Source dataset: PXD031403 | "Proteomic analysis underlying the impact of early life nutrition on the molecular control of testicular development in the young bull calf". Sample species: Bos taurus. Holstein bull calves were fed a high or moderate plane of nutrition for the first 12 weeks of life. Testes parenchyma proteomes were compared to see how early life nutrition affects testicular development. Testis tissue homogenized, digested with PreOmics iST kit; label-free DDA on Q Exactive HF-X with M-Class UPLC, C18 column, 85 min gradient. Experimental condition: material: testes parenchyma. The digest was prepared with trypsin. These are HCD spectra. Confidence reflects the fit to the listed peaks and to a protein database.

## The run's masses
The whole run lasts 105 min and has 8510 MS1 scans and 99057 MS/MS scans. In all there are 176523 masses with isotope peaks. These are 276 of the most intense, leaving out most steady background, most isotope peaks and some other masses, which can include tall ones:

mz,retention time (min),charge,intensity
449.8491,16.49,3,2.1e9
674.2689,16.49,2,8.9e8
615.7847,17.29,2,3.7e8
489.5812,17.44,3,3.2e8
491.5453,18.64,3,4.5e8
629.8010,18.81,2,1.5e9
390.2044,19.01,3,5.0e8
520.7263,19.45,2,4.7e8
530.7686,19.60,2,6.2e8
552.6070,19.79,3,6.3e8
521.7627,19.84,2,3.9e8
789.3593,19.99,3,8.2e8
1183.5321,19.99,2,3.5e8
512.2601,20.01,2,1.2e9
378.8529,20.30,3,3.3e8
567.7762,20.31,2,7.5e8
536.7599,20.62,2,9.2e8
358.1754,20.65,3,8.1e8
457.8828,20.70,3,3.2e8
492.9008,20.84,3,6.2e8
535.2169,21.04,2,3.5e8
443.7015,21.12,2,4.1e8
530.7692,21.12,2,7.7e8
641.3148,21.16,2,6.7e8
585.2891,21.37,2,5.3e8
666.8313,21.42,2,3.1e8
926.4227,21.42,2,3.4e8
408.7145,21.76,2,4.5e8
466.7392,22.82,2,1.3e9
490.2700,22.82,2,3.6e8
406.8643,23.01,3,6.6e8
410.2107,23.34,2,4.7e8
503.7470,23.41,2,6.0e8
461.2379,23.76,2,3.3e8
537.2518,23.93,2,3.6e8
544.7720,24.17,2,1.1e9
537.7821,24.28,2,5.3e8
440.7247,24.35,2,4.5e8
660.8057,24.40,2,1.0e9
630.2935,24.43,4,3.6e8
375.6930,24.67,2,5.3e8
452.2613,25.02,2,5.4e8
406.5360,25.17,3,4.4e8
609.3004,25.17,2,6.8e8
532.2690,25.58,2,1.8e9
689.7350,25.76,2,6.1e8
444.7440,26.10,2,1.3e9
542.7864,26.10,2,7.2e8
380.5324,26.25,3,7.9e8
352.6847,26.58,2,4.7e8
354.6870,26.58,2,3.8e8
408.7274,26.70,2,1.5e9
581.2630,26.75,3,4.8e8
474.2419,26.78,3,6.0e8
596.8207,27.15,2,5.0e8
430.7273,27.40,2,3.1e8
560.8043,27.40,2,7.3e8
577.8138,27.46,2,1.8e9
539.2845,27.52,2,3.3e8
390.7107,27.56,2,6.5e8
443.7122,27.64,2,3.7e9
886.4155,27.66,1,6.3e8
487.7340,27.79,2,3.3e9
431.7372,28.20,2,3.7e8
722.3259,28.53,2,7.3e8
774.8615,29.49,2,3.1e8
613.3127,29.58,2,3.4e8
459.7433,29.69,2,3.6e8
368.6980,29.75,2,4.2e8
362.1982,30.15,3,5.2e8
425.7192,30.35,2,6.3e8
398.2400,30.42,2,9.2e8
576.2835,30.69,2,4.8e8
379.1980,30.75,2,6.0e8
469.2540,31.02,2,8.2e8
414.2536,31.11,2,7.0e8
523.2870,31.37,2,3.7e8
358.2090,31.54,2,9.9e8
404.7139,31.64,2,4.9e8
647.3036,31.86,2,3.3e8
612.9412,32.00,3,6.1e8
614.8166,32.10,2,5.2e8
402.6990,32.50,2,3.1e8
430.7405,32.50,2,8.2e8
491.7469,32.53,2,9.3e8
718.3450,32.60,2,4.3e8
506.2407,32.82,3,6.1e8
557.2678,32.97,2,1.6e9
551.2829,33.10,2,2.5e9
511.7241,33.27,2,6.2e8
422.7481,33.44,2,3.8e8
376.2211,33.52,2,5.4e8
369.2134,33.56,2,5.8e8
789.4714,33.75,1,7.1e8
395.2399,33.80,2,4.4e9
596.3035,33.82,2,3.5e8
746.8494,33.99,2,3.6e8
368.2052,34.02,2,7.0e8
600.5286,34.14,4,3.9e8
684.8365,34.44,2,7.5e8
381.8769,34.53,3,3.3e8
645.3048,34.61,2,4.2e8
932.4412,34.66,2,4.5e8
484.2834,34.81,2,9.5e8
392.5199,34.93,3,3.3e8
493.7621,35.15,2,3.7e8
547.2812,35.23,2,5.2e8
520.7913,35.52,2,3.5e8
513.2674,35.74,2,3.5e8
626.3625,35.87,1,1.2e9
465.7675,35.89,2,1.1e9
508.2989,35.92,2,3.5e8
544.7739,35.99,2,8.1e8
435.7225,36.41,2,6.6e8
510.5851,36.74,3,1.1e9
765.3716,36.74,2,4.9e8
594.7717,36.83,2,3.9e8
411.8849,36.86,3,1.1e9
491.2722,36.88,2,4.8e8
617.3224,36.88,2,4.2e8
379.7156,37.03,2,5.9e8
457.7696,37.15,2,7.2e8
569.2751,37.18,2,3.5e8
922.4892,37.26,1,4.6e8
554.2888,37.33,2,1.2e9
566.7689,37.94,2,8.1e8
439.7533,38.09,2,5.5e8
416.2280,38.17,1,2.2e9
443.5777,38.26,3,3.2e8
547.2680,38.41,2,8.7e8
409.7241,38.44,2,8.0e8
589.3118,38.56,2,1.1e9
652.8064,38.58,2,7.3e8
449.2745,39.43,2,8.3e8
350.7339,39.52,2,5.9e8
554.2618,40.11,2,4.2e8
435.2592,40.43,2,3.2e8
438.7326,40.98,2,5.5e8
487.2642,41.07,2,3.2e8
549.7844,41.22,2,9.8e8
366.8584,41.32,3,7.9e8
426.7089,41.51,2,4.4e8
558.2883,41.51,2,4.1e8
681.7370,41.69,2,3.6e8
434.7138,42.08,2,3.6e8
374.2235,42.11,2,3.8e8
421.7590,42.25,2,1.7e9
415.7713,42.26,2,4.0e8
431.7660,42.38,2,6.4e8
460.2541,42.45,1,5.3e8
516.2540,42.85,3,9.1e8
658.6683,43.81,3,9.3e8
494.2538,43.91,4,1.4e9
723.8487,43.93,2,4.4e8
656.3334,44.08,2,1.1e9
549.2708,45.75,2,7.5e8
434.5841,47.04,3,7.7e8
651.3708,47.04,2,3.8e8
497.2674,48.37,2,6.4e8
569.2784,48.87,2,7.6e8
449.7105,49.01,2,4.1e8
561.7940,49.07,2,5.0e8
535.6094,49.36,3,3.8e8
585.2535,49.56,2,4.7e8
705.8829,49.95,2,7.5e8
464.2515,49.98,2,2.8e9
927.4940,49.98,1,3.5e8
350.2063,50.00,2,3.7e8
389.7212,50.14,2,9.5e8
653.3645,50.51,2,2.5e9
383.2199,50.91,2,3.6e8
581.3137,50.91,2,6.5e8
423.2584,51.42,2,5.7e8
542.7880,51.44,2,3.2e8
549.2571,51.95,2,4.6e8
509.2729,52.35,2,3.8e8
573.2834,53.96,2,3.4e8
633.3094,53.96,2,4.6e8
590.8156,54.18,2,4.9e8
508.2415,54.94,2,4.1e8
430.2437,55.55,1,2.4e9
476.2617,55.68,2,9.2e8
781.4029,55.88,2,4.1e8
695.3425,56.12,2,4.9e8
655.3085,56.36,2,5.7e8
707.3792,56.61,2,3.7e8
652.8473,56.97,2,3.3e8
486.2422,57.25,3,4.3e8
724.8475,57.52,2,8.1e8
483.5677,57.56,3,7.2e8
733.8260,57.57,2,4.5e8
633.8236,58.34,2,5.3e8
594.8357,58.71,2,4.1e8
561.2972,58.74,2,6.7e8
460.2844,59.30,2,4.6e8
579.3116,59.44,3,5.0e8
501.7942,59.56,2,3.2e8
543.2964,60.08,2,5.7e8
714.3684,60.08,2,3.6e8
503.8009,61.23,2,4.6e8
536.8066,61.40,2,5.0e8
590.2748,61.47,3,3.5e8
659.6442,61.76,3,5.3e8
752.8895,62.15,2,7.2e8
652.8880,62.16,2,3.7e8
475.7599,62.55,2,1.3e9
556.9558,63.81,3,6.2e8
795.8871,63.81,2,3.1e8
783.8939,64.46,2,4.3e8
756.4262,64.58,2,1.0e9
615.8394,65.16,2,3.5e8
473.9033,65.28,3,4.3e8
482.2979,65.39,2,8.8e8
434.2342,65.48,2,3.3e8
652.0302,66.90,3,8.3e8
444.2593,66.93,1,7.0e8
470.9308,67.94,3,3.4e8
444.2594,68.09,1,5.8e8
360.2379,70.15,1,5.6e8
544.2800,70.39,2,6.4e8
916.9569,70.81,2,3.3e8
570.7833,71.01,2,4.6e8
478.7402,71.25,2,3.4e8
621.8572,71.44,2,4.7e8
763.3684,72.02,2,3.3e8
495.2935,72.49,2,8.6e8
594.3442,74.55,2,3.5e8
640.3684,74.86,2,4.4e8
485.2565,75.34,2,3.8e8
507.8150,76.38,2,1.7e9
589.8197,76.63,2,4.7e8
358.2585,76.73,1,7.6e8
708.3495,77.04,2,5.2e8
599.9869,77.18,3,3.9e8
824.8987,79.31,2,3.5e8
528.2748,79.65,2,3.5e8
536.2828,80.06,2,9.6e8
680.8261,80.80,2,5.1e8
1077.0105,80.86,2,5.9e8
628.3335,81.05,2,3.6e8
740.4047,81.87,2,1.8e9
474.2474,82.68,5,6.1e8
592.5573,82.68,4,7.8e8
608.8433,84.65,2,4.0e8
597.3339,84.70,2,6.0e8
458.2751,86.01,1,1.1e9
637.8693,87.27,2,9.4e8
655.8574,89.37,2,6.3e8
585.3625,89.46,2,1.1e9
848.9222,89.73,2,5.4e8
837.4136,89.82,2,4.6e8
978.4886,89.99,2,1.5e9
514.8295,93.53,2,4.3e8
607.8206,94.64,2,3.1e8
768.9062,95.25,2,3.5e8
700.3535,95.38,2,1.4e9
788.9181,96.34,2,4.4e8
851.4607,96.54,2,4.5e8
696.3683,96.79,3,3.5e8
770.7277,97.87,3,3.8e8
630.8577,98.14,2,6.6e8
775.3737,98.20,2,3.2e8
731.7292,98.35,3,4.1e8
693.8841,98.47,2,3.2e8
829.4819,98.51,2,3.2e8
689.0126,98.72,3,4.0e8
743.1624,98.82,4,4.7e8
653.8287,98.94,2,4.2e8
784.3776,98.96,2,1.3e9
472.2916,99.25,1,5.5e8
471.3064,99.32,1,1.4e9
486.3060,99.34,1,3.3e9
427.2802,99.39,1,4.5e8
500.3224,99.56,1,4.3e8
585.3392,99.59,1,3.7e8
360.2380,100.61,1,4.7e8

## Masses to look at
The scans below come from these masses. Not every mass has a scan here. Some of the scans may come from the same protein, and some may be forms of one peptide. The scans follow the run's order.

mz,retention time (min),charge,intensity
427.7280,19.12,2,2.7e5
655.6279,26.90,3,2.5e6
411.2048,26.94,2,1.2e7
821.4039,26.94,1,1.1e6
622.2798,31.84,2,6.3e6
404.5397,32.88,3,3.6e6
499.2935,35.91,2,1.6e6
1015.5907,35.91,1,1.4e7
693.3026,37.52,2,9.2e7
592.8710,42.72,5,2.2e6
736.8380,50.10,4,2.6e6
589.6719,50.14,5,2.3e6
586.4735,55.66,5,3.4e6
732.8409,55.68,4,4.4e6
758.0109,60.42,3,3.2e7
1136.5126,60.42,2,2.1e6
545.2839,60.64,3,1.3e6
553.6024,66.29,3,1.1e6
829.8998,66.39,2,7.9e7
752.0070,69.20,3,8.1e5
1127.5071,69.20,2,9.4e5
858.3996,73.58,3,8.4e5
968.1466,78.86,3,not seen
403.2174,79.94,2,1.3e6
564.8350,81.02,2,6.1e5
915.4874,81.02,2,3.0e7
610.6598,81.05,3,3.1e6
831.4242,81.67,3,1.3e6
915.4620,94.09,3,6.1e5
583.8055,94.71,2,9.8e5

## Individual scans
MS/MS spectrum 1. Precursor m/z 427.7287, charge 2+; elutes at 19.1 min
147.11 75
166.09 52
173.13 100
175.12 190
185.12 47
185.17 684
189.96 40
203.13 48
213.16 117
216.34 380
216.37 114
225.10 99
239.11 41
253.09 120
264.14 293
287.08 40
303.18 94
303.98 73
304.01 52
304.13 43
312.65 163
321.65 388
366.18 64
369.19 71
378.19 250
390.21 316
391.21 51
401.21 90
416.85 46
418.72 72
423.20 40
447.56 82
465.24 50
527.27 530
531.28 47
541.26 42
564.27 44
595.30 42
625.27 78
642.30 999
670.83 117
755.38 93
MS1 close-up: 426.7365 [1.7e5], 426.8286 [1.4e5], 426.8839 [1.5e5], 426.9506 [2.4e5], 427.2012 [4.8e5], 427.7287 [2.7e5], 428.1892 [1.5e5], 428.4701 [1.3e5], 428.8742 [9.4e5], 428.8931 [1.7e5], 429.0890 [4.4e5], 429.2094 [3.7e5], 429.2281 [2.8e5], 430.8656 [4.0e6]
Ranked matches: {"VIDHSGAR": "almost certain"}
Annotation:
y1 +R: 175.12
y3 +GA: 303.18
y4 +S: 390.21
y5 +H: 527.27
y5²⁺: 264.14
y6 +D: 642.30
y6²⁺: 321.65
y7 +I: 755.38
y7²⁺: 378.19
b2 +VI: 213.16
y6-NH3: 625.27
y6-H2O²⁺: 312.65
y7-H2O²⁺: 369.19
a2: 185.17
p-H2O²⁺: 418.72
internal-HS: 225.10
internal-DH: 253.09
internal-IDH: 366.18

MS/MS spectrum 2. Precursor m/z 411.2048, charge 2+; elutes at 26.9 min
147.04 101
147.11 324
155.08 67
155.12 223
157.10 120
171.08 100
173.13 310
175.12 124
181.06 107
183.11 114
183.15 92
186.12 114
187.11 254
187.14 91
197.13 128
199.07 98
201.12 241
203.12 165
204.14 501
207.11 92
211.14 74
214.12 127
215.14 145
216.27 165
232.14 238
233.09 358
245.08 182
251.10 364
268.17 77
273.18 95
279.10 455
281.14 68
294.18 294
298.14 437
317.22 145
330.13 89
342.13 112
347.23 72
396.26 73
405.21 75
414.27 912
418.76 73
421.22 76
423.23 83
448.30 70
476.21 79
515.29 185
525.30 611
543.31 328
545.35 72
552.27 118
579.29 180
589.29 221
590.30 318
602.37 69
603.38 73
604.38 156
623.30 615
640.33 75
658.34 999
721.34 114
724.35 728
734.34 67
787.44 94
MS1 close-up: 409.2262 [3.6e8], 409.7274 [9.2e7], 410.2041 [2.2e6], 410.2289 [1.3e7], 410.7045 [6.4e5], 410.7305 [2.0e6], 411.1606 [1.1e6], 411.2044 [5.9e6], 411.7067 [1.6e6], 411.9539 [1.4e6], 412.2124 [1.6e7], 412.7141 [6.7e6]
Ranked matches: {"YDEPLGK": "almost certain"}
Annotation:
y1 +K: 147.11
y2 +G: 204.14
y3 +L: 317.22
y4 +P: 414.27
y5 +E: 543.31
y6 +D: 658.34
b2 +YD: 279.10
y2-H2O: 186.12
y2-NH3: 187.11
y4-H2O: 396.26
y5-H2O: 525.30
y6-H2O: 640.33
a2: 251.10
internal-PLG: 268.17
internal-DEP: 342.13

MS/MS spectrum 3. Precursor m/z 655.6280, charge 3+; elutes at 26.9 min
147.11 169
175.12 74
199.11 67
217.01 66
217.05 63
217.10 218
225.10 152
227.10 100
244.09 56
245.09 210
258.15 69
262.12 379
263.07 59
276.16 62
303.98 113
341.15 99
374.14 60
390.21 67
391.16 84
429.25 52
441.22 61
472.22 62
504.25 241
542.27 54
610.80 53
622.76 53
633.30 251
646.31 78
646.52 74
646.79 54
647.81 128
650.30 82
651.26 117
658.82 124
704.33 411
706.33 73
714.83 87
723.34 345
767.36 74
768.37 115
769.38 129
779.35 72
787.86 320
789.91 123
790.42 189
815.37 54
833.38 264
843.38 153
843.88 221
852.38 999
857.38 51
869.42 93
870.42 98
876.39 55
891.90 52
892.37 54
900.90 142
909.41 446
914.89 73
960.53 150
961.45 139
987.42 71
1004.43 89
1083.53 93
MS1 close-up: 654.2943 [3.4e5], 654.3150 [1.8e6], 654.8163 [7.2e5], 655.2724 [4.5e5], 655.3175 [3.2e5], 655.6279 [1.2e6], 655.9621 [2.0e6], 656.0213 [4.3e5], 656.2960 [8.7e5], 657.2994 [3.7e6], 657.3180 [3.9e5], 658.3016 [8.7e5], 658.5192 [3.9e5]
Ranked matches: {"FNEEERAQQEAENSQR": "almost certain"}
Annotation:
y1 +R: 175.12
y3 +SQ: 390.21
y4 +N: 504.25
y5 +E: 633.30
y6 +A: 704.33
y7 +E: 833.38
y8 +Q: 961.45
y11²⁺ +RAQ: 658.82
y12²⁺ +E: 723.34
y13²⁺ +E: 787.86
y14²⁺ +E: 852.38
y15²⁺ +N: 909.41
b2 +FN: 262.12
b3 +E: 391.16
b7: 876.39
b8 +Q: 1004.43
y7-H2O: 815.37
y8-H2O²⁺: 472.22
y11-NH3²⁺: 650.30
y12-NH3²⁺: 714.83
y13-NH3²⁺: 779.35
y14-H2O²⁺: 843.38
y14-NH3²⁺: 843.88
y15-NH3²⁺: 900.90
b2-NH3: 245.09
b3-NH3: 374.14
b8-NH3: 987.42
b10-NH3²⁺: 622.76
internal-NE: 244.09

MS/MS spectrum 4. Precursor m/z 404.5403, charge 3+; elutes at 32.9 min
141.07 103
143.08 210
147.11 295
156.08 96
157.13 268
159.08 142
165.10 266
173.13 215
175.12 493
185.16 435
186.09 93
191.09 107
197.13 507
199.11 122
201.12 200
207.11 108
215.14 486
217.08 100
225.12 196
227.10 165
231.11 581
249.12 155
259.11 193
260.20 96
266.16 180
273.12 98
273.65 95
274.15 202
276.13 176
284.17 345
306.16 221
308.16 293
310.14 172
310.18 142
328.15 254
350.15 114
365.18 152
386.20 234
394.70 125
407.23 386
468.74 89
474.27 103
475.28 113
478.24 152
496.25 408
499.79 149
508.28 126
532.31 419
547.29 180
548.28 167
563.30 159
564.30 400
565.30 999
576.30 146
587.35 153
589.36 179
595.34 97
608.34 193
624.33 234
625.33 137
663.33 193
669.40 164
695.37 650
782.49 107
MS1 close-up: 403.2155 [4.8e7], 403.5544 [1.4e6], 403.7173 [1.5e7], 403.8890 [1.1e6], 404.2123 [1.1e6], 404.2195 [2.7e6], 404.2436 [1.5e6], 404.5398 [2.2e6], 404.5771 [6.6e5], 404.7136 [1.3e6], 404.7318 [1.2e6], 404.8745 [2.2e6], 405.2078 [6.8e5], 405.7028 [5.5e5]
Ranked matches: {"FQPETLPDHK": "highly likely"}
Annotation:
y1 +K: 147.11
y2 +H: 284.17
y4 +PD: 496.25
y8²⁺: 468.74
b2 +FQ: 276.13
y2-H2O: 266.16
y4-H2O: 478.24
b2-NH3: 259.11

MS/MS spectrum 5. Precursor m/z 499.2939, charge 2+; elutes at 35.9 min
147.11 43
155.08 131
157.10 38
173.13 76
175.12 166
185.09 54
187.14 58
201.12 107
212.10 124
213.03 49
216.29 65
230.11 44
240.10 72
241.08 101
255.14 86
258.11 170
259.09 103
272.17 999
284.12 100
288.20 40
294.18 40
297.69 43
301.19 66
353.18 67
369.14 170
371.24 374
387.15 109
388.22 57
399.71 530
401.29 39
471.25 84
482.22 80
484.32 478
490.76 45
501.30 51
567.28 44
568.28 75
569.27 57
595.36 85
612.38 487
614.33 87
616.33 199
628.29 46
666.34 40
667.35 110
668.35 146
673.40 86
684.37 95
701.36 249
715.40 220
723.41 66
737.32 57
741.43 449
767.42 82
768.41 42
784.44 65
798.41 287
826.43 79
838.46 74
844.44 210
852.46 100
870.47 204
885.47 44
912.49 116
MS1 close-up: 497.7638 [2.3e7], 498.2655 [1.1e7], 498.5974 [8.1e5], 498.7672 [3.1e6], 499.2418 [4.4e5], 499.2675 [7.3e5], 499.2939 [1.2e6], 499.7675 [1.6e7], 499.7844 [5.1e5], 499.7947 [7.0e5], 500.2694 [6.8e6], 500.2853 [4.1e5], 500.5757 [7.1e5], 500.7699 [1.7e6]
Ranked matches: {"LT(-18.01)QSNAILR": "about even"}
Annotation:
y1 +R: 175.12
y2 +L: 288.20
y3 +I: 401.29
y6 +SNA: 673.40
y7-NH3: 784.44

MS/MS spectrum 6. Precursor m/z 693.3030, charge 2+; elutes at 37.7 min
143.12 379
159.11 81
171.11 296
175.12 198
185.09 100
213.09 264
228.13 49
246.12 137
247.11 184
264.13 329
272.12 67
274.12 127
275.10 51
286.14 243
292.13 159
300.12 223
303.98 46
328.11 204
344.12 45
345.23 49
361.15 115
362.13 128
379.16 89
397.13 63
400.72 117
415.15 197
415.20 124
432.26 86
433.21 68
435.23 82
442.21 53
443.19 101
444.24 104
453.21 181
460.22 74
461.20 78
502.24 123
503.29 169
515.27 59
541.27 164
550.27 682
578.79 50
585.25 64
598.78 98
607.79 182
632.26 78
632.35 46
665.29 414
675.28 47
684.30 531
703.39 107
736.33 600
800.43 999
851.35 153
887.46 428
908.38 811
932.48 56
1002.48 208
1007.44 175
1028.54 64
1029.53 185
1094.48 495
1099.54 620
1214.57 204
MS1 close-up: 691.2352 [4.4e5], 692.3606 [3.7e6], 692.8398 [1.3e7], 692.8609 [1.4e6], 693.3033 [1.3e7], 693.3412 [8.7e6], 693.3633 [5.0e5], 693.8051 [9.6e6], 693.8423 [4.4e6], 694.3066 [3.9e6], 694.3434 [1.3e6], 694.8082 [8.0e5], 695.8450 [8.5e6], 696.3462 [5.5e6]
Ranked matches: {"QYSVGDAPDYDR": "almost certain"}
Annotation:
y1 +R: 175.12
y3 +YD: 453.21
y5 +PD: 665.29
y6 +A: 736.33
y7 +D: 851.35
y8 +G: 908.38
y9 +V: 1007.44
y10 +S: 1094.48
b2 +QY: 292.13
b3 +S: 379.16
b2-H2O: 274.12
b2-NH3: 275.10
b3-H2O: 361.15
b3-NH3: 362.13
b4-H2O: 460.22
b4-NH3: 461.20
b6-H2O: 632.26
a2: 264.13
p-H2O²⁺: 684.30
internal-VGD: 272.12

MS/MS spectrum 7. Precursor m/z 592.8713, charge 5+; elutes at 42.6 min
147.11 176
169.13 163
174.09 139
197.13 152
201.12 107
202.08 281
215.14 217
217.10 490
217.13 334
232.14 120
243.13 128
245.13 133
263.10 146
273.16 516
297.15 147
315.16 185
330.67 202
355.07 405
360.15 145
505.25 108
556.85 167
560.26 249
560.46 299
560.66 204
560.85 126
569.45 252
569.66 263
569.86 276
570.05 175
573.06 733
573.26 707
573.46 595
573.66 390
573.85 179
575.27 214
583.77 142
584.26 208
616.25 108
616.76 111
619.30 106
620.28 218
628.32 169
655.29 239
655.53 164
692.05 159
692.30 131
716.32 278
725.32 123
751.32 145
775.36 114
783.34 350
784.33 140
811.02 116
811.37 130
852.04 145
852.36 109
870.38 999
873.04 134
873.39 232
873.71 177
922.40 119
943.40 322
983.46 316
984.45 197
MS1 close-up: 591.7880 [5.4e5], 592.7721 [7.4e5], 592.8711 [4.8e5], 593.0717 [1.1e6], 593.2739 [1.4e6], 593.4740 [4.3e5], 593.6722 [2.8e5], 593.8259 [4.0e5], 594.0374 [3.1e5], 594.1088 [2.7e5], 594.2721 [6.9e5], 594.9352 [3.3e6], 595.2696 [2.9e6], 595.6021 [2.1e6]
Ranked matches: {"VPFDAATLHTSTAM(+15.99)AAQHGM(+15.99)DDDGRGQK": "highly likely"}
Annotation:
y1 +K: 147.11
y5²⁺: 273.16
y6²⁺ +D: 330.67
y7 +D: 775.36
y11²⁺: 616.25
y14²⁺ +AAQ: 751.32
y23³⁺: 811.02
y25³⁺ +DA: 873.04
b2 +VP: 197.13
y3-NH3: 315.16
a2: 169.13

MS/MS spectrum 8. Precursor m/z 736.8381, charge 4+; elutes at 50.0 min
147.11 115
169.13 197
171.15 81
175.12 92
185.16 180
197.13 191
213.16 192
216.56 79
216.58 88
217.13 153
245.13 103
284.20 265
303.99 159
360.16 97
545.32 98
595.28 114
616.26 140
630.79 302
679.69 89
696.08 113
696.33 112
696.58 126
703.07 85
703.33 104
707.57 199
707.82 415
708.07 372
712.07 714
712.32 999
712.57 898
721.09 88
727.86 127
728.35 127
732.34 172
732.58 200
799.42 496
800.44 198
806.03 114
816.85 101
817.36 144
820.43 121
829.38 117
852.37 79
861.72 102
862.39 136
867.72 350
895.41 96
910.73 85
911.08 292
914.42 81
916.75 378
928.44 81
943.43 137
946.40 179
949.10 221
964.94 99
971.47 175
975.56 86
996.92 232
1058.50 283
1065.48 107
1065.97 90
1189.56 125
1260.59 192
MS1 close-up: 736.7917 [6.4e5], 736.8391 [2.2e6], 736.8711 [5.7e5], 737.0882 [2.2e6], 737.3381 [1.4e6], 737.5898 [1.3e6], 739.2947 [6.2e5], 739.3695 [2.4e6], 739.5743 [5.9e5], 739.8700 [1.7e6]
Against scan 7, the neutral mass is about 16.00 Da lighter. Recurring here: scan 7's b2 and y1. Shifted by that mass, divided by the ion's charge: that scan's y25³⁺ to 867.72.
Ranked matches: {"VPFDAATLHTSTAMAAQHGM(+15.99)DDDGRGQK": "more likely than not", "VPFDAATLHTSTAM(+15.99)AAQHGMDDDGRGQK": "less likely"}
Annotation under the best match:
y1 +K: 147.11
y5: 545.32
y11²⁺: 616.26
y15²⁺: 816.85
y16²⁺ +A: 852.37
y18²⁺ +ST: 946.40
y19²⁺ +T: 996.92
y20²⁺ +H: 1065.48
y24³⁺: 829.38
y25³⁺ +D: 867.72
y26³⁺ +F: 916.75
y27³⁺ +P: 949.10
y27⁴⁺: 712.07
b2 +VP: 197.13
y19-CH4SO²⁺: 964.94
a2: 169.13
p-H2O⁴⁺: 732.34
p-NH3⁴⁺: 732.58
internal-PFD: 360.16
y27⁴⁺ M+1: 712.32
y27⁴⁺ M+2: 712.57
y15²⁺ M+1: 817.36
Probably co-isolated: VLAMSGDPNYLHR/2 at m/z 736.87, with y1 175.12, b2 213.16, b3 284.20, y6 799.42, y9 1058.50, y11 1260.59

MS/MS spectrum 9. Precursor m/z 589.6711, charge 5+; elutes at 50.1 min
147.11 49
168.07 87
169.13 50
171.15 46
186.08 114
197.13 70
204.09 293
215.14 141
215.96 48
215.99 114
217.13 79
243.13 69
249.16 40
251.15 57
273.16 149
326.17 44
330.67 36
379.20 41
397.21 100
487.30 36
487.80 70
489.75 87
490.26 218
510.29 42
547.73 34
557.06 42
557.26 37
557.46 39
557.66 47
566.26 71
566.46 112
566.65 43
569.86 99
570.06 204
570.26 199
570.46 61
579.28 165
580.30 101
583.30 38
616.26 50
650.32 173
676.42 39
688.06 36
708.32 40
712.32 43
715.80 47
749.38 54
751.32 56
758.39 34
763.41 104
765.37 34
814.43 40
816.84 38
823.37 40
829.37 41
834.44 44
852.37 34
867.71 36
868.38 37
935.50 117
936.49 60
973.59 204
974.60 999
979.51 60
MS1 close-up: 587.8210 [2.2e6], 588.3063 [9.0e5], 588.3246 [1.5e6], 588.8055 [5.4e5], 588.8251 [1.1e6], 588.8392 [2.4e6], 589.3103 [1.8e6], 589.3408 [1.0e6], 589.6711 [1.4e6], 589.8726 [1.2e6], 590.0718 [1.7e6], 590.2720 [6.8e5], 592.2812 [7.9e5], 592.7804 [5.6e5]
Against scan 7, this peptide measures about 16.00 Da lighter. Shared peaks include scan 7's b2, y1, y5²⁺, y6²⁺, y11²⁺ and y14²⁺. Shifted by that mass, divided by the ion's charge: that scan's y25³⁺ to 867.71.
Ranked matches: {"VPFDAATLHTSTAMAAQHGM(+15.99)DDDGRGQK": "highly likely"}
Annotation:
y1 +K: 147.11
y5²⁺: 273.16
y6²⁺ +D: 330.67
y10²⁺: 547.73
y11²⁺ +H: 616.26
y13²⁺ +AQ: 715.80
y14²⁺ +A: 751.32
y15²⁺ +M: 816.84
y16²⁺ +A: 852.37
y24³⁺: 829.37
y25³⁺ +D: 867.71
y27⁵⁺ +PF: 569.86
b2 +VP: 197.13
a2: 169.13
y27⁵⁺ M+1: 570.06
y27⁵⁺ M+2: 570.26
y27⁵⁺ M+3: 570.46

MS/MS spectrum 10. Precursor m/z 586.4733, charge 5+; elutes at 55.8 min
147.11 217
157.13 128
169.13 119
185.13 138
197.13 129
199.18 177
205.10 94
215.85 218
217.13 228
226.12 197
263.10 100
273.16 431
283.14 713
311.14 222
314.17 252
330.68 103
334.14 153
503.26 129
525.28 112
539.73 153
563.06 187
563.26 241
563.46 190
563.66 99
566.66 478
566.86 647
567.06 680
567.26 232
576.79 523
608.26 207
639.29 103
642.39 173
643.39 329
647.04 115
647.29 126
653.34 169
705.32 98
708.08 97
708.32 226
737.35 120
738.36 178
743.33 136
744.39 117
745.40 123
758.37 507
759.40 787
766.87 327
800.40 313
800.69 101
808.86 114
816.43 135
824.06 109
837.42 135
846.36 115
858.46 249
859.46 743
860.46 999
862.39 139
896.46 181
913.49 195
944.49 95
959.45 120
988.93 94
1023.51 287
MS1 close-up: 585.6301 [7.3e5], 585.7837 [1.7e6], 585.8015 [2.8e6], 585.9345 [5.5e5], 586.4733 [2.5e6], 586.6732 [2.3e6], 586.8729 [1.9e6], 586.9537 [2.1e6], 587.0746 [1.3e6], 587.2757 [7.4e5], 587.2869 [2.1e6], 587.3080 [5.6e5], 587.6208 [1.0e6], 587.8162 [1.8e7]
Against scan 9, this peptide measures about 15.99 Da lighter. Shared peaks include that scan's b2, y1, y5²⁺ and y6²⁺. Moved by the same mass, divided by the ion's charge: that scan's y10²⁺ to 539.73, y11²⁺ to 608.26, y14²⁺ to 743.33, y15²⁺ to 808.86, y25³⁺ to 862.39.
Ranked matches: {"VPFDAATLHTSTAMAAQHGMDDDGRGQK": "highly likely"}
Annotation:
y1 +K: 147.11
y5²⁺: 273.16
y6²⁺ +D: 330.68
y10²⁺: 539.73
y11²⁺ +H: 608.26
y14²⁺ +AAQ: 743.33
y15²⁺ +M: 808.86
y19²⁺: 988.93
y20³⁺ +H: 705.32
y25³⁺: 862.39
y27⁵⁺ +PF: 566.66
b2 +VP: 197.13
a2: 169.13
y27⁵⁺ M+1: 566.86
y27⁵⁺ M+2: 567.06
y27⁵⁺ M+3: 567.26

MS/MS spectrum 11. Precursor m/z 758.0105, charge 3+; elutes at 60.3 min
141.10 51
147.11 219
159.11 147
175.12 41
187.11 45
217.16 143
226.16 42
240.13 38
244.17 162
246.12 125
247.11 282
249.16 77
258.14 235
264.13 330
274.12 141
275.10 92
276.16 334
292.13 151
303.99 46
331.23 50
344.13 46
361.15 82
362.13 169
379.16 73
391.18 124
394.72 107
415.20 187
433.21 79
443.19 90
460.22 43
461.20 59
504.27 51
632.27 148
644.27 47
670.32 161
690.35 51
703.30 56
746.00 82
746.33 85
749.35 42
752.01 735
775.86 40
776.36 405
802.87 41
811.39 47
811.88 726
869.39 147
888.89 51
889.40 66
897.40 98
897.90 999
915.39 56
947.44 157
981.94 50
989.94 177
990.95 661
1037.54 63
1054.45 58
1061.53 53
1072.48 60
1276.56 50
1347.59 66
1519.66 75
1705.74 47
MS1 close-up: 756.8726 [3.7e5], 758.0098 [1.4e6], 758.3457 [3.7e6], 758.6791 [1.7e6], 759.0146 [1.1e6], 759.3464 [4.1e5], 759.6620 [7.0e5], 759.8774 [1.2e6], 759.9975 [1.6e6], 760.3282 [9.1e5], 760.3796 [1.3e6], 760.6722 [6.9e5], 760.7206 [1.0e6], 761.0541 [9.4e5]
Compared with scan 6, this peptide measures about 886.42 Da heavier. Shared peaks include that scan's b2 and b3. Moved by the same mass: scan 6's y1 to 1061.53 (y8 here).
Ranked matches: {"QYSVGDAPDYDRSQWLDEK": "almost certain"}
Annotation:
y1 +K: 147.11
y2 +E: 276.16
y3 +D: 391.18
y4 +L: 504.27
y5 +W: 690.35
y8 +RSQ: 1061.53
y10²⁺ +YD: 670.32
y12²⁺ +PD: 776.36
y13²⁺ +A: 811.88
y14²⁺ +D: 869.39
y15²⁺ +G: 897.90
y16²⁺ +V: 947.44
y17²⁺ +S: 990.95
y18²⁺ +Y: 1072.48
b2 +QY: 292.13
b3 +S: 379.16
y2-H2O: 258.14
y13-H2O²⁺: 802.87
y15-H2O²⁺: 888.89
y15-NH3²⁺: 889.40
y17-H2O²⁺: 981.94
b2-H2O: 274.12
b2-NH3: 275.10
b3-H2O: 361.15
b3-NH3: 362.13
b4-H2O: 460.22
b4-NH3: 461.20
b6-H2O: 632.27
b7-H2O: 703.30
b9-H2O: 915.39
b17-H2O²⁺: 989.94
b18-H2O²⁺: 1054.45
a2: 264.13
p-H2O³⁺: 752.01
internal-SV-CO: 159.11
internal-SV: 187.11
internal-WLD: 415.20

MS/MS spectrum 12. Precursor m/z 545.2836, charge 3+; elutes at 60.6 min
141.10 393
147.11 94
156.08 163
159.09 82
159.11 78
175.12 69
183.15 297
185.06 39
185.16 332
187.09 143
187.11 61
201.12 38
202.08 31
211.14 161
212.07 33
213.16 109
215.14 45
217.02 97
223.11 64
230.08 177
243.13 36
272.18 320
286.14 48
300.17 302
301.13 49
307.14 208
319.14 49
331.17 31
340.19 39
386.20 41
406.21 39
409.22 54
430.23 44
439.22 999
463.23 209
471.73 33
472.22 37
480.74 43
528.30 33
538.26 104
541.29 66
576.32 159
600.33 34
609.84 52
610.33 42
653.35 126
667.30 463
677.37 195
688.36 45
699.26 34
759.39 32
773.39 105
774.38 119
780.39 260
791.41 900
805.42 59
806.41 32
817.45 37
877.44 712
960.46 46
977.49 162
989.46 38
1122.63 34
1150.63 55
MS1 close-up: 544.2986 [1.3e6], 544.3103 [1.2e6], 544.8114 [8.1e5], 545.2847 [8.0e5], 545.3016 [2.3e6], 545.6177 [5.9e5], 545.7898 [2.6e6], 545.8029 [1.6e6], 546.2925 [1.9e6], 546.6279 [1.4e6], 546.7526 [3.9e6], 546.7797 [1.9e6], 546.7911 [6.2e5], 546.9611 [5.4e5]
Ranked matches: {"DNVSYTGRPLVLYH": "highly likely"}
Annotation:
y1 +H: 156.08
y2 +Y: 319.14
y9²⁺: 528.30
y10²⁺ +Y: 609.84
y11²⁺ +S: 653.35
b2 +DN: 230.08
y2-H2O: 301.13
b2-H2O: 212.07
a2: 202.08
Probably co-isolated: LWNTLGVC(+57.02)K/2 at m/z 545.79, with y1 147.11, b2 300.17, y2 307.14, y3 406.21, y4 463.23, y5 576.32, y6 677.37, y7 791.41, y8 977.49

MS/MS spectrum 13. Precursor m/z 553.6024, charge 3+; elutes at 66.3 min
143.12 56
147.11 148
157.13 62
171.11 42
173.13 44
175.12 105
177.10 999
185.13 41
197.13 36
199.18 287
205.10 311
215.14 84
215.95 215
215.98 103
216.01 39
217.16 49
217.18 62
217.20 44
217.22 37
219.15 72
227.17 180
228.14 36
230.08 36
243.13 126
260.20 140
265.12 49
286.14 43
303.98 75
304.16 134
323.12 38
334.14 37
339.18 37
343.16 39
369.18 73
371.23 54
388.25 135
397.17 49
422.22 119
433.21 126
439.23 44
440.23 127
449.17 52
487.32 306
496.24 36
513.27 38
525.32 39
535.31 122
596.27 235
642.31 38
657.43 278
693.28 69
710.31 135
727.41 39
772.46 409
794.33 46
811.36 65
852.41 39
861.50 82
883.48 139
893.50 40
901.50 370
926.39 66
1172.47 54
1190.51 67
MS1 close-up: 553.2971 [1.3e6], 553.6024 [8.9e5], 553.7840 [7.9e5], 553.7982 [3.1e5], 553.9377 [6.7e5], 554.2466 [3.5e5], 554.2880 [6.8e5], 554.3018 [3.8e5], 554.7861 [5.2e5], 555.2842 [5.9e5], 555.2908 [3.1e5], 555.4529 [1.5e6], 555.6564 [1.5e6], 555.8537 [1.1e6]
Ranked matches: {"LLLEYTDTNYEER": "almost certain"}
Annotation:
y1 +R: 175.12
y2 +E: 304.16
y3 +E: 433.21
y4 +Y: 596.27
y5 +N: 710.31
y6 +T: 811.36
y7 +D: 926.39
y9 +YT: 1190.51
b2 +LL: 227.17
y5-NH3: 693.28
y6-NH3: 794.33
y6-H2O²⁺: 397.17
y9-H2O: 1172.47
a2: 199.18
Probably co-isolated: GFEDGIVQLK/2 at m/z 553.30, with y1 147.11, b2 205.10, y2 260.20, b3 334.14, y3 388.25, b4 449.17, y4 487.32, y6 657.43, y7 772.46, y8 901.50

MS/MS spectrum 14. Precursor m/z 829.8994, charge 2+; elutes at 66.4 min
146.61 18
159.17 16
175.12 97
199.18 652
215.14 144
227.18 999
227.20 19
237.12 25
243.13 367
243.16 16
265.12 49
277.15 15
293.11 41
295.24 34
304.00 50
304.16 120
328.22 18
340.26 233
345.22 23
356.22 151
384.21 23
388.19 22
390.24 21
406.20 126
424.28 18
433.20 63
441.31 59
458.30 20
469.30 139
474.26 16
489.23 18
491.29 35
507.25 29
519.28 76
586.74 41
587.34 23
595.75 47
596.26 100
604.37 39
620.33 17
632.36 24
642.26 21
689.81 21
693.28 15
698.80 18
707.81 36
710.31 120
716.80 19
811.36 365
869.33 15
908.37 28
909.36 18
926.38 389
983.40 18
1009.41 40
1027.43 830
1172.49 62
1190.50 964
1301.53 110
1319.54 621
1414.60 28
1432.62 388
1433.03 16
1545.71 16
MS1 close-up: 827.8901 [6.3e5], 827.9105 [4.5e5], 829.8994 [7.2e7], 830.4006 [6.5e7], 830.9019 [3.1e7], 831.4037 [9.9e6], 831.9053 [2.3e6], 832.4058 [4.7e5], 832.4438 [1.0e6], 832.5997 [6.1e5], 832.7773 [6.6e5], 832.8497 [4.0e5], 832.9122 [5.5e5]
The same neutral mass as scan 13, in a different charge state and at about the same time. The peaks in common include that scan's y1, y2, y3, y4, y5, y6, y7 and y9.
Ranked matches: {"LLLEYTDTNYEER": "almost certain"}
Annotation:
y1 +R: 175.12
y2 +E: 304.16
y3 +E: 433.20
y4 +Y: 596.26
y5 +N: 710.31
y6 +T: 811.36
y7 +D: 926.38
y8 +T: 1027.43
y9 +Y: 1190.50
y9²⁺: 595.75
y10 +E: 1319.54
y11 +L: 1432.62
y12 +L: 1545.71
b2 +LL: 227.18
b3 +L: 340.26
b4 +E: 469.30
b5 +Y: 632.36
y5-NH3: 693.28
y7-H2O: 908.37
y7-NH3: 909.36
y9-H2O: 1172.49
y9-H2O²⁺: 586.74
y10-H2O: 1301.53
y11-H2O: 1414.60
y11-H2O²⁺: 707.81
a2: 199.18
a4: 441.31
a5: 604.37
internal-LE-CO: 215.14
internal-YT-CO: 237.12
internal-LE: 243.13
internal-YT: 265.12
internal-EY: 293.11
internal-LLE: 356.22
internal-LEY-H2O: 388.19
internal-LEY: 406.20
internal-LEYT: 507.25
internal-LLEY: 519.28

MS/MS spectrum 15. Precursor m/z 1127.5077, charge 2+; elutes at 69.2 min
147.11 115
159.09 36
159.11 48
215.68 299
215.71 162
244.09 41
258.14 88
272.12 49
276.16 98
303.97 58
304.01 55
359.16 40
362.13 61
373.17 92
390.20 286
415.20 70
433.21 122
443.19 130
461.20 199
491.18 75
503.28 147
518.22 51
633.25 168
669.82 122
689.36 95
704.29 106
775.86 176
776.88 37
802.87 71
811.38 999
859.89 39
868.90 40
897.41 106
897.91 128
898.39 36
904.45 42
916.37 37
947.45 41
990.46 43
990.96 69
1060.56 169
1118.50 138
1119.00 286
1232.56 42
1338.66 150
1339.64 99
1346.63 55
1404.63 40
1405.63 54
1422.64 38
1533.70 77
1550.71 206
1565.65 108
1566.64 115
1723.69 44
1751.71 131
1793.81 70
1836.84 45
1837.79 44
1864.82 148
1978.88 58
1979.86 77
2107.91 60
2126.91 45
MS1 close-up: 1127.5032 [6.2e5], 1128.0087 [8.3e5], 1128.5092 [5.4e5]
Ranked matches: {"(-17.03)-QYSVGDAPDYDRSQWLNEK": "almost certain"}
Annotation:
y1 +K: 147.11
y2 +E: 276.16
y3 +N: 390.20
y4 +L: 503.28
y5 +W: 689.36
y7 +SQ: 904.45
y8 +R: 1060.56
y10 +YD: 1338.66
y10²⁺: 669.82
y12 +PD: 1550.71
y12²⁺: 775.86
y13²⁺ +A: 811.38
y14²⁺ +D: 868.90
y15 +G: 1793.81
y15²⁺: 897.41
y17²⁺ +SV: 990.46
b3 +(-17.03)-QYS: 362.13
b4 +V: 461.20
b5 +G: 518.22
b6 +D: 633.25
b7 +A: 704.29
b9 +PD: 916.37
b14: 1565.65
b15 +W: 1751.71
b16 +L: 1864.82
b17 +N: 1978.88
b18 +E: 2107.91
y2-H2O: 258.14
y3-NH3: 373.17
y12-NH3: 1533.70
y13-NH3²⁺: 802.87
y14-H2O²⁺: 859.89
b4-H2O: 443.19
a4: 433.21
p-H2O²⁺: 1118.50
p-NH3²⁺: 1119.00
internal-NE: 244.09
internal-VGD: 272.12
internal-SVGD: 359.16
internal-PDYD: 491.18
immonium W: 159.09
y15²⁺ M+1: 897.91
b14 M+1: 1566.64

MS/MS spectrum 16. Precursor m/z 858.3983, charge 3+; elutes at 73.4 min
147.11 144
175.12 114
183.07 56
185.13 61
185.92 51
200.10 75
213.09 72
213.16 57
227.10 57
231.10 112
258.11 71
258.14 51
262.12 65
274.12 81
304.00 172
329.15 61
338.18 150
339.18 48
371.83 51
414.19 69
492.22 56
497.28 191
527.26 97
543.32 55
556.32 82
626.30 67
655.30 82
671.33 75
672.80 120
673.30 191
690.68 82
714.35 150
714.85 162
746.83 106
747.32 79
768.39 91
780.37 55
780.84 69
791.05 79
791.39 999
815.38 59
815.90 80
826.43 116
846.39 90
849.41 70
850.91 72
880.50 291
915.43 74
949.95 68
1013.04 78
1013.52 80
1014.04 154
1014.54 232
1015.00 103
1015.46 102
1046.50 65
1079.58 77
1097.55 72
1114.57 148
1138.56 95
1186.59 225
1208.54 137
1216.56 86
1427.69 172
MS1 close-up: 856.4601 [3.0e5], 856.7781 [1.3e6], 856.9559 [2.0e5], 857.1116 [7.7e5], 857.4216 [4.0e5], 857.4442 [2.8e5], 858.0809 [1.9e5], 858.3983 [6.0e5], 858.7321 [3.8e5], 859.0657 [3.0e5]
Ranked matches: {"AALC(+57.02)EAQEAAMPEIQEQIHDYR": "highly likely"}
Annotation:
y1 +R: 175.12
y2 +Y: 338.18
y11: 1427.69
y11²⁺: 714.35
y13²⁺ +AM: 815.38
y14²⁺ +A: 850.91
y15²⁺ +E: 915.43
b10: 1015.46
y11²⁺ M+1: 714.85

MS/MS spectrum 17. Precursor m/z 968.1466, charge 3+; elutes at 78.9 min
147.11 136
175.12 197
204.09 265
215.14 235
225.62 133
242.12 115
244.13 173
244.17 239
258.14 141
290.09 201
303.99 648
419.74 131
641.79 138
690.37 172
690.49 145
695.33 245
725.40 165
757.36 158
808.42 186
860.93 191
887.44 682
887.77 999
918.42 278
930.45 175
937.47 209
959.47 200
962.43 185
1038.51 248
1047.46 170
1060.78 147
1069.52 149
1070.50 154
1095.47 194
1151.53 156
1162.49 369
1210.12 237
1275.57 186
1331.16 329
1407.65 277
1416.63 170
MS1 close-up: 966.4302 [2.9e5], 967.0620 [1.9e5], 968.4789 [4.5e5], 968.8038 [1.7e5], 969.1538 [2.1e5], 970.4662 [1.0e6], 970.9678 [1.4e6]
Ranked matches: {"ELPGSTELTGSTNLITHYNLEHAYNK": "highly likely"}
Annotation:
y1 +K: 147.11
y9: 1151.53
y11²⁺ +TH: 695.33
y13²⁺ +LI: 808.42
y16²⁺ +STN: 959.47
y18²⁺ +TG: 1038.51
y21²⁺ +TEL: 1210.12
y2-NH3: 244.13
a2: 215.14

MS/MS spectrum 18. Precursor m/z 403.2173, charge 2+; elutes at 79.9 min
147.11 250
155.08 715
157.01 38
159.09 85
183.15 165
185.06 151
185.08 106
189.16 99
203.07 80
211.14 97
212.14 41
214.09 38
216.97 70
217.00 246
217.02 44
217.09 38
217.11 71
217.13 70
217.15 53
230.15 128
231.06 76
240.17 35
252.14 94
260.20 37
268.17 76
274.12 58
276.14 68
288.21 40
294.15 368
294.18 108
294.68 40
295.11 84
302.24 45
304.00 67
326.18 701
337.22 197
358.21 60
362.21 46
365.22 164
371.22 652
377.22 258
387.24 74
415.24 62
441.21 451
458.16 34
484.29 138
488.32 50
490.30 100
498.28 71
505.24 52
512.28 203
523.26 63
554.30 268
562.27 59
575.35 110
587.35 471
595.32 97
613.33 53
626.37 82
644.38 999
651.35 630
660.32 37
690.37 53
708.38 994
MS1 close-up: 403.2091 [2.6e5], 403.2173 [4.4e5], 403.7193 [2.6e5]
Ranked matches: {"PGPLFM(+15.99)K": "almost certain"}
Annotation:
y1 +K: 147.11
y2 +M(+15.99): 294.15
y3 +F: 441.21
y4 +L: 554.30
y5 +P: 651.35
y5²⁺: 326.18
y6 +G: 708.38
b2 +PG: 155.08
b3 +P: 252.14
b4 +L: 365.22
b5 +F: 512.28
y2-CH4SO: 230.15
y2-H2O: 276.14
y3-CH4SO: 377.22
y4-CH4SO: 490.30
y5-CH4SO: 587.35
y5-CH4SO²⁺: 294.18
y6-CH4SO: 644.38
b6-CH4SO: 595.32
a4: 337.22
a5: 484.29
p-CH4SO²⁺: 371.22
internal-PL-CO: 183.15
internal-PL: 211.14
internal-GPL: 268.17
internal-FM(+15.99): 295.11
internal-PLF: 358.21
internal-PLFM(+15.99): 505.24

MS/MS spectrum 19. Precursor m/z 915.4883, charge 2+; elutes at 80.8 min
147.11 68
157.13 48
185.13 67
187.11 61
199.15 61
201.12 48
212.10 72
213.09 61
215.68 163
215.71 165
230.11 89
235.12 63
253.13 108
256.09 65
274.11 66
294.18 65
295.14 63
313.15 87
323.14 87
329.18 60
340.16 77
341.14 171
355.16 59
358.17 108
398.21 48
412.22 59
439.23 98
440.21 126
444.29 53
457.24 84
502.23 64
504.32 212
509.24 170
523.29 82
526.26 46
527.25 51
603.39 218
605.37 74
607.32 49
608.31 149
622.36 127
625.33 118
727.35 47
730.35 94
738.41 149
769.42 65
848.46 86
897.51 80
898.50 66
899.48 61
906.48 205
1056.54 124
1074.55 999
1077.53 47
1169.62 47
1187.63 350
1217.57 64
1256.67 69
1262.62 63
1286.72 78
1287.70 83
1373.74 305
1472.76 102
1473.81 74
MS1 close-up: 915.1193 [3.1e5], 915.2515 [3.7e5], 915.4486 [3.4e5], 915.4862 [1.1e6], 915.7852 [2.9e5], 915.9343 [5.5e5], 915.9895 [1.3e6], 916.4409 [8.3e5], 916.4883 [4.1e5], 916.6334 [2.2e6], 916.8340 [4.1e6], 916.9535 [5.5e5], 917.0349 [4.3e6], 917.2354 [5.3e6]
Ranked matches: {"QTQVSVLPEGGETPLFK": "almost certain"}
Annotation:
y1 +K: 147.11
y2 +F: 294.18
y4 +PL: 504.32
y5 +T: 605.37
y8 +GGE: 848.46
y10 +PE: 1074.55
y11 +L: 1187.63
y13 +SV: 1373.74
b2 +QT: 230.11
b3 +Q: 358.17
b4 +V: 457.24
y10-H2O: 1056.54
y11-H2O: 1169.62
b2-H2O: 212.10
b2-NH3: 213.09
b3-H2O: 340.16
b3-NH3: 341.14
b4-H2O: 439.23
b4-NH3: 440.21
b5-H2O: 526.26
b5-NH3: 527.25
b6-H2O: 625.33
b7-H2O: 738.41
p-H2O²⁺: 906.48
internal-VS: 187.11
internal-TQV: 329.18

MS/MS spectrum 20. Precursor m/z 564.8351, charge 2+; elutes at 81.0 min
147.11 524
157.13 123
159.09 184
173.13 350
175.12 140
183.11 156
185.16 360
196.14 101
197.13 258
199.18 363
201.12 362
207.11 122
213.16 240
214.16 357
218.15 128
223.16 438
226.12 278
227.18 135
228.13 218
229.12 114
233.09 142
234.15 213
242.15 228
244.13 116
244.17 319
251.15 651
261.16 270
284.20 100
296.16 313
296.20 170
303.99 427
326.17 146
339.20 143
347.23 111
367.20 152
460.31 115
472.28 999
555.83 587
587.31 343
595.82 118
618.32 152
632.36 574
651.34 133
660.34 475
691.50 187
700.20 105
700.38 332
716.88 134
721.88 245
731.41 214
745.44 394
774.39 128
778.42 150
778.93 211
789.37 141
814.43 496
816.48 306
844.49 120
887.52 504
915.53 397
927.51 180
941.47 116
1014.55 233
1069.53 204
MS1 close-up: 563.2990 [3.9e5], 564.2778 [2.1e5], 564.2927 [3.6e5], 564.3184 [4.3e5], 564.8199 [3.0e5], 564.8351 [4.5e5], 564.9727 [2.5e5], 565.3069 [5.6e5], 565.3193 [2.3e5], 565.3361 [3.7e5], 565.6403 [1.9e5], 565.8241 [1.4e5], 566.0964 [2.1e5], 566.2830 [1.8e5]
Ranked matches: {"QLAALGDILSK": "almost certain"}
Annotation:
y1 +K: 147.11
y2 +S: 234.15
y3 +L: 347.23
y4 +I: 460.31
y6 +GD: 632.36
y7 +L: 745.44
y8 +A: 816.48
y9 +A: 887.52
b2 +QL: 242.15
b3-NH3: 296.16
b4-NH3: 367.20
b7-H2O: 651.34
a2: 214.16
p-H2O²⁺: 555.83

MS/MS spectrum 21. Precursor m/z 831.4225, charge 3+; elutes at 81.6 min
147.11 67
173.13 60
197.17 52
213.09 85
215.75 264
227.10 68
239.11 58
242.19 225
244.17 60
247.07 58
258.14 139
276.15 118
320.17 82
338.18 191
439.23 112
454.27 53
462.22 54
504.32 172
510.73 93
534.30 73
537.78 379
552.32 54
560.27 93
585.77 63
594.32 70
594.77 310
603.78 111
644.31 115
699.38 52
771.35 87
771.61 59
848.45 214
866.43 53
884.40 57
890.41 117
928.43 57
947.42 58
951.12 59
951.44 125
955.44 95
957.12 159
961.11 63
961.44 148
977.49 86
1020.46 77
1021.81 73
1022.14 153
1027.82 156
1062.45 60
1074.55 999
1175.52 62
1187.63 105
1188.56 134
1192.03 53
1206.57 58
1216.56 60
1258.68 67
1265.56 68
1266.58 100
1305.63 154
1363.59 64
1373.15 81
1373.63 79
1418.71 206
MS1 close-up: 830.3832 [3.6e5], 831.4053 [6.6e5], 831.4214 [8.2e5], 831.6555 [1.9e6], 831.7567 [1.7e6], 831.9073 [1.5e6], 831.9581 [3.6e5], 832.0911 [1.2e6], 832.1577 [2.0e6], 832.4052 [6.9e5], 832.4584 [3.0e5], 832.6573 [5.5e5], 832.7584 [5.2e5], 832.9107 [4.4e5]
Against scan 19, this peptide measures about 662.28 Da heavier. The peaks in common include scan 19's y1, y4, y8, y10 and y11. Shifted by that mass: scan 19's b3 to 1020.46 (b8 here).
Ranked matches: {"MDYPRQTQVSVLPEGGETPLFK": "highly likely"}
Annotation:
y1 +K: 147.11
y4 +PLF: 504.32
y8: 848.45
y9 +E: 977.49
y10 +P: 1074.55
y10²⁺: 537.78
y11 +L: 1187.63
y11²⁺: 594.32
b2 +MD: 247.07
b8: 1020.46
b8²⁺: 510.73
b9²⁺ +V: 560.27
b10 +S: 1206.57
b10²⁺: 603.78
b11 +V: 1305.63
b12 +L: 1418.71
b10-H2O: 1188.56
b10-H2O²⁺: 594.77
b11-H2O²⁺: 644.31
internal-PE: 227.10

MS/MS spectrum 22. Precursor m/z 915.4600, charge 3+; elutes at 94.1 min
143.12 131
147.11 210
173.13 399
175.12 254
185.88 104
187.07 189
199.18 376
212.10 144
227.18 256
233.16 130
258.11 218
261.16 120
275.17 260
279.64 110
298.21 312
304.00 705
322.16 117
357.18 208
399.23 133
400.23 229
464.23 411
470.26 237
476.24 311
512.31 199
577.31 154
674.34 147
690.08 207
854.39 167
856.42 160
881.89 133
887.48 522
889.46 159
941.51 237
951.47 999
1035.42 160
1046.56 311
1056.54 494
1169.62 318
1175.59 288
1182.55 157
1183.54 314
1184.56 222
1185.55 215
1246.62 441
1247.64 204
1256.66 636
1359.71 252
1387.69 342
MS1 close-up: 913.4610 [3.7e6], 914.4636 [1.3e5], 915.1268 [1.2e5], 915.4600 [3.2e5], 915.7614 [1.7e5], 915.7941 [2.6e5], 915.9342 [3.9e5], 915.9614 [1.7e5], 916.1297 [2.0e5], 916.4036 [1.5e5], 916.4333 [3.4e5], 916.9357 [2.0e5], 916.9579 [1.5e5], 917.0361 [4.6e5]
Ranked matches: no confident match
Part of the spectrum fits: GEADAMSLDGGYLYIAGK/2 at m/z 915.93, with y1 147.11, b2 187.07, b3 258.11, y3 275.17, y9 941.51, y10 1056.54, y11 1169.62, y13 1387.69

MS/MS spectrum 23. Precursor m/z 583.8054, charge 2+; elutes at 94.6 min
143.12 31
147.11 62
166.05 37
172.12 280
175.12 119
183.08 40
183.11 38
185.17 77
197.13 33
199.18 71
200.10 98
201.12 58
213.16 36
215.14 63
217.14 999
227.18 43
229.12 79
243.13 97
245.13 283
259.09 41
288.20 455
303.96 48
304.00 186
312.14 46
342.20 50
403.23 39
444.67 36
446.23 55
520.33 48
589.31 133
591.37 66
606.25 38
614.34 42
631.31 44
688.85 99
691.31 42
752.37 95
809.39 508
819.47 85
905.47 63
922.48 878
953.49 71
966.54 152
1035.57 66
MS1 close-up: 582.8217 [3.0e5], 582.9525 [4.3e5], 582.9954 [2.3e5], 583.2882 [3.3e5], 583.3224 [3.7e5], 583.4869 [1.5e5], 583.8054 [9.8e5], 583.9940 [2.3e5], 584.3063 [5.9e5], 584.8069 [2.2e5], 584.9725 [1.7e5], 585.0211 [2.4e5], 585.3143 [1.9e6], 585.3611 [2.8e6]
Ranked matches: {"MILGYWDIR": "almost certain"}
Annotation:
y1 +R: 175.12
y2 +I: 288.20
y3 +D: 403.23
y4 +W: 589.31
y5 +Y: 752.37
y6 +G: 809.39
y7 +L: 922.48
y8 +I: 1035.57
b2 +MI: 245.13
a2: 217.14
internal-DI-CO: 201.12
internal-DI: 229.12

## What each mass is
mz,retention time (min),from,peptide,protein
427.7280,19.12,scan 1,VIDHSGAR,TBCB
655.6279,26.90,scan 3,FNEEERAQQEAENSQR,TBCB
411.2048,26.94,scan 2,YDEPLGK,TBCB
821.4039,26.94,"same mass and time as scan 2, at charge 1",YDEPLGK,TBCB
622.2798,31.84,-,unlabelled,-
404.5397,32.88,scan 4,FQPETLPDHK,FUCA1
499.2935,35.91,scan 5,LT(-18.01)QSNAILR (only a guess),"GSTM1, if the peptide is right"
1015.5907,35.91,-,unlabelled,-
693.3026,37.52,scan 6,QYSVGDAPDYDR,GSTM1
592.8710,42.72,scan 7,VPFDAATLHTSTAM(+15.99)AAQHGM(+15.99)DDDGRGQK,GSN
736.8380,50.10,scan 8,VPFDAATLHTSTAMAAQHGM(+15.99)DDDGRGQK (site uncertain),GSN
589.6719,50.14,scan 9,VPFDAATLHTSTAMAAQHGM(+15.99)DDDGRGQK,GSN
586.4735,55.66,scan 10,VPFDAATLHTSTAMAAQHGMDDDGRGQK,GSN
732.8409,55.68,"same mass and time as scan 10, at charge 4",VPFDAATLHTSTAMAAQHGMDDDGRGQK,GSN
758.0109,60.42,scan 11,QYSVGDAPDYDRSQWLDEK,GSTM1 (or a close relative)
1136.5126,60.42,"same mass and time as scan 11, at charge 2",QYSVGDAPDYDRSQWLDEK,GSTM1 (or a close relative)
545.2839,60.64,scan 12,DNVSYTGRPLVLYH,MRPS18A
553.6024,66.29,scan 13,LLLEYTDTNYEER,GSTM1
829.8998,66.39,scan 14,LLLEYTDTNYEER,GSTM1
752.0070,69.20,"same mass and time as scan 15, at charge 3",(-17.03)-QYSVGDAPDYDRSQWLNEK,GSTM1
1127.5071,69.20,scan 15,(-17.03)-QYSVGDAPDYDRSQWLNEK,GSTM1
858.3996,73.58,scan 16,AALC(+57.02)EAQEAAMPEIQEQIHDYR,ARHGEF11
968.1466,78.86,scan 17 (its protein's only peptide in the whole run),ELPGSTELTGSTNLITHYNLEHAYNK,MED19 (rests on one peptide)
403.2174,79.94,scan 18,PGPLFM(+15.99)K,GSTM1
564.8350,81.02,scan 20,QLAALGDILSK,ARHGEF11
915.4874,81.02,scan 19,QTQVSVLPEGGETPLFK,GSN
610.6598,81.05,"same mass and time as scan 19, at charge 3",QTQVSVLPEGGETPLFK,GSN
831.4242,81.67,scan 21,MDYPRQTQVSVLPEGGETPLFK,GSN
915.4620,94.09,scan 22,unlabelled,-
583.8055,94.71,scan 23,MILGYWDIR,GSTM1

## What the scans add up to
- Scans 1, 2 and 3: 3 peptides of Tubulin-folding cofactor B (TBCB, Q5E951). These scans cover residues 87-94, 133-148 and 197-203 of its 244 residues.
- Scans 6, 11, 13, 14, 15, 18 and 23: 6 peptides of Glutathione S-transferase Mu 1 (GSTM1, Q9N0V4). These scans cover residues 3-11, 19-50 and 205-211 of its 218 residues. 1 of the peptides could also come from a close relative. Scan 5 may belong here too.
- Scans 7, 8, 9, 10, 19 and 21: 3 peptides of Gelsolin (GSN, Q3SX14). These scans cover residues 318-339 and 369-396 of its 731 residues.
- Scans 16 and 20: 2 peptides of Rho guanine nucleotide exchange factor 11 (ARHGEF11, A0A3Q1LNE2). These scans cover residues 438-459 and 492-502 of its 1560 residues.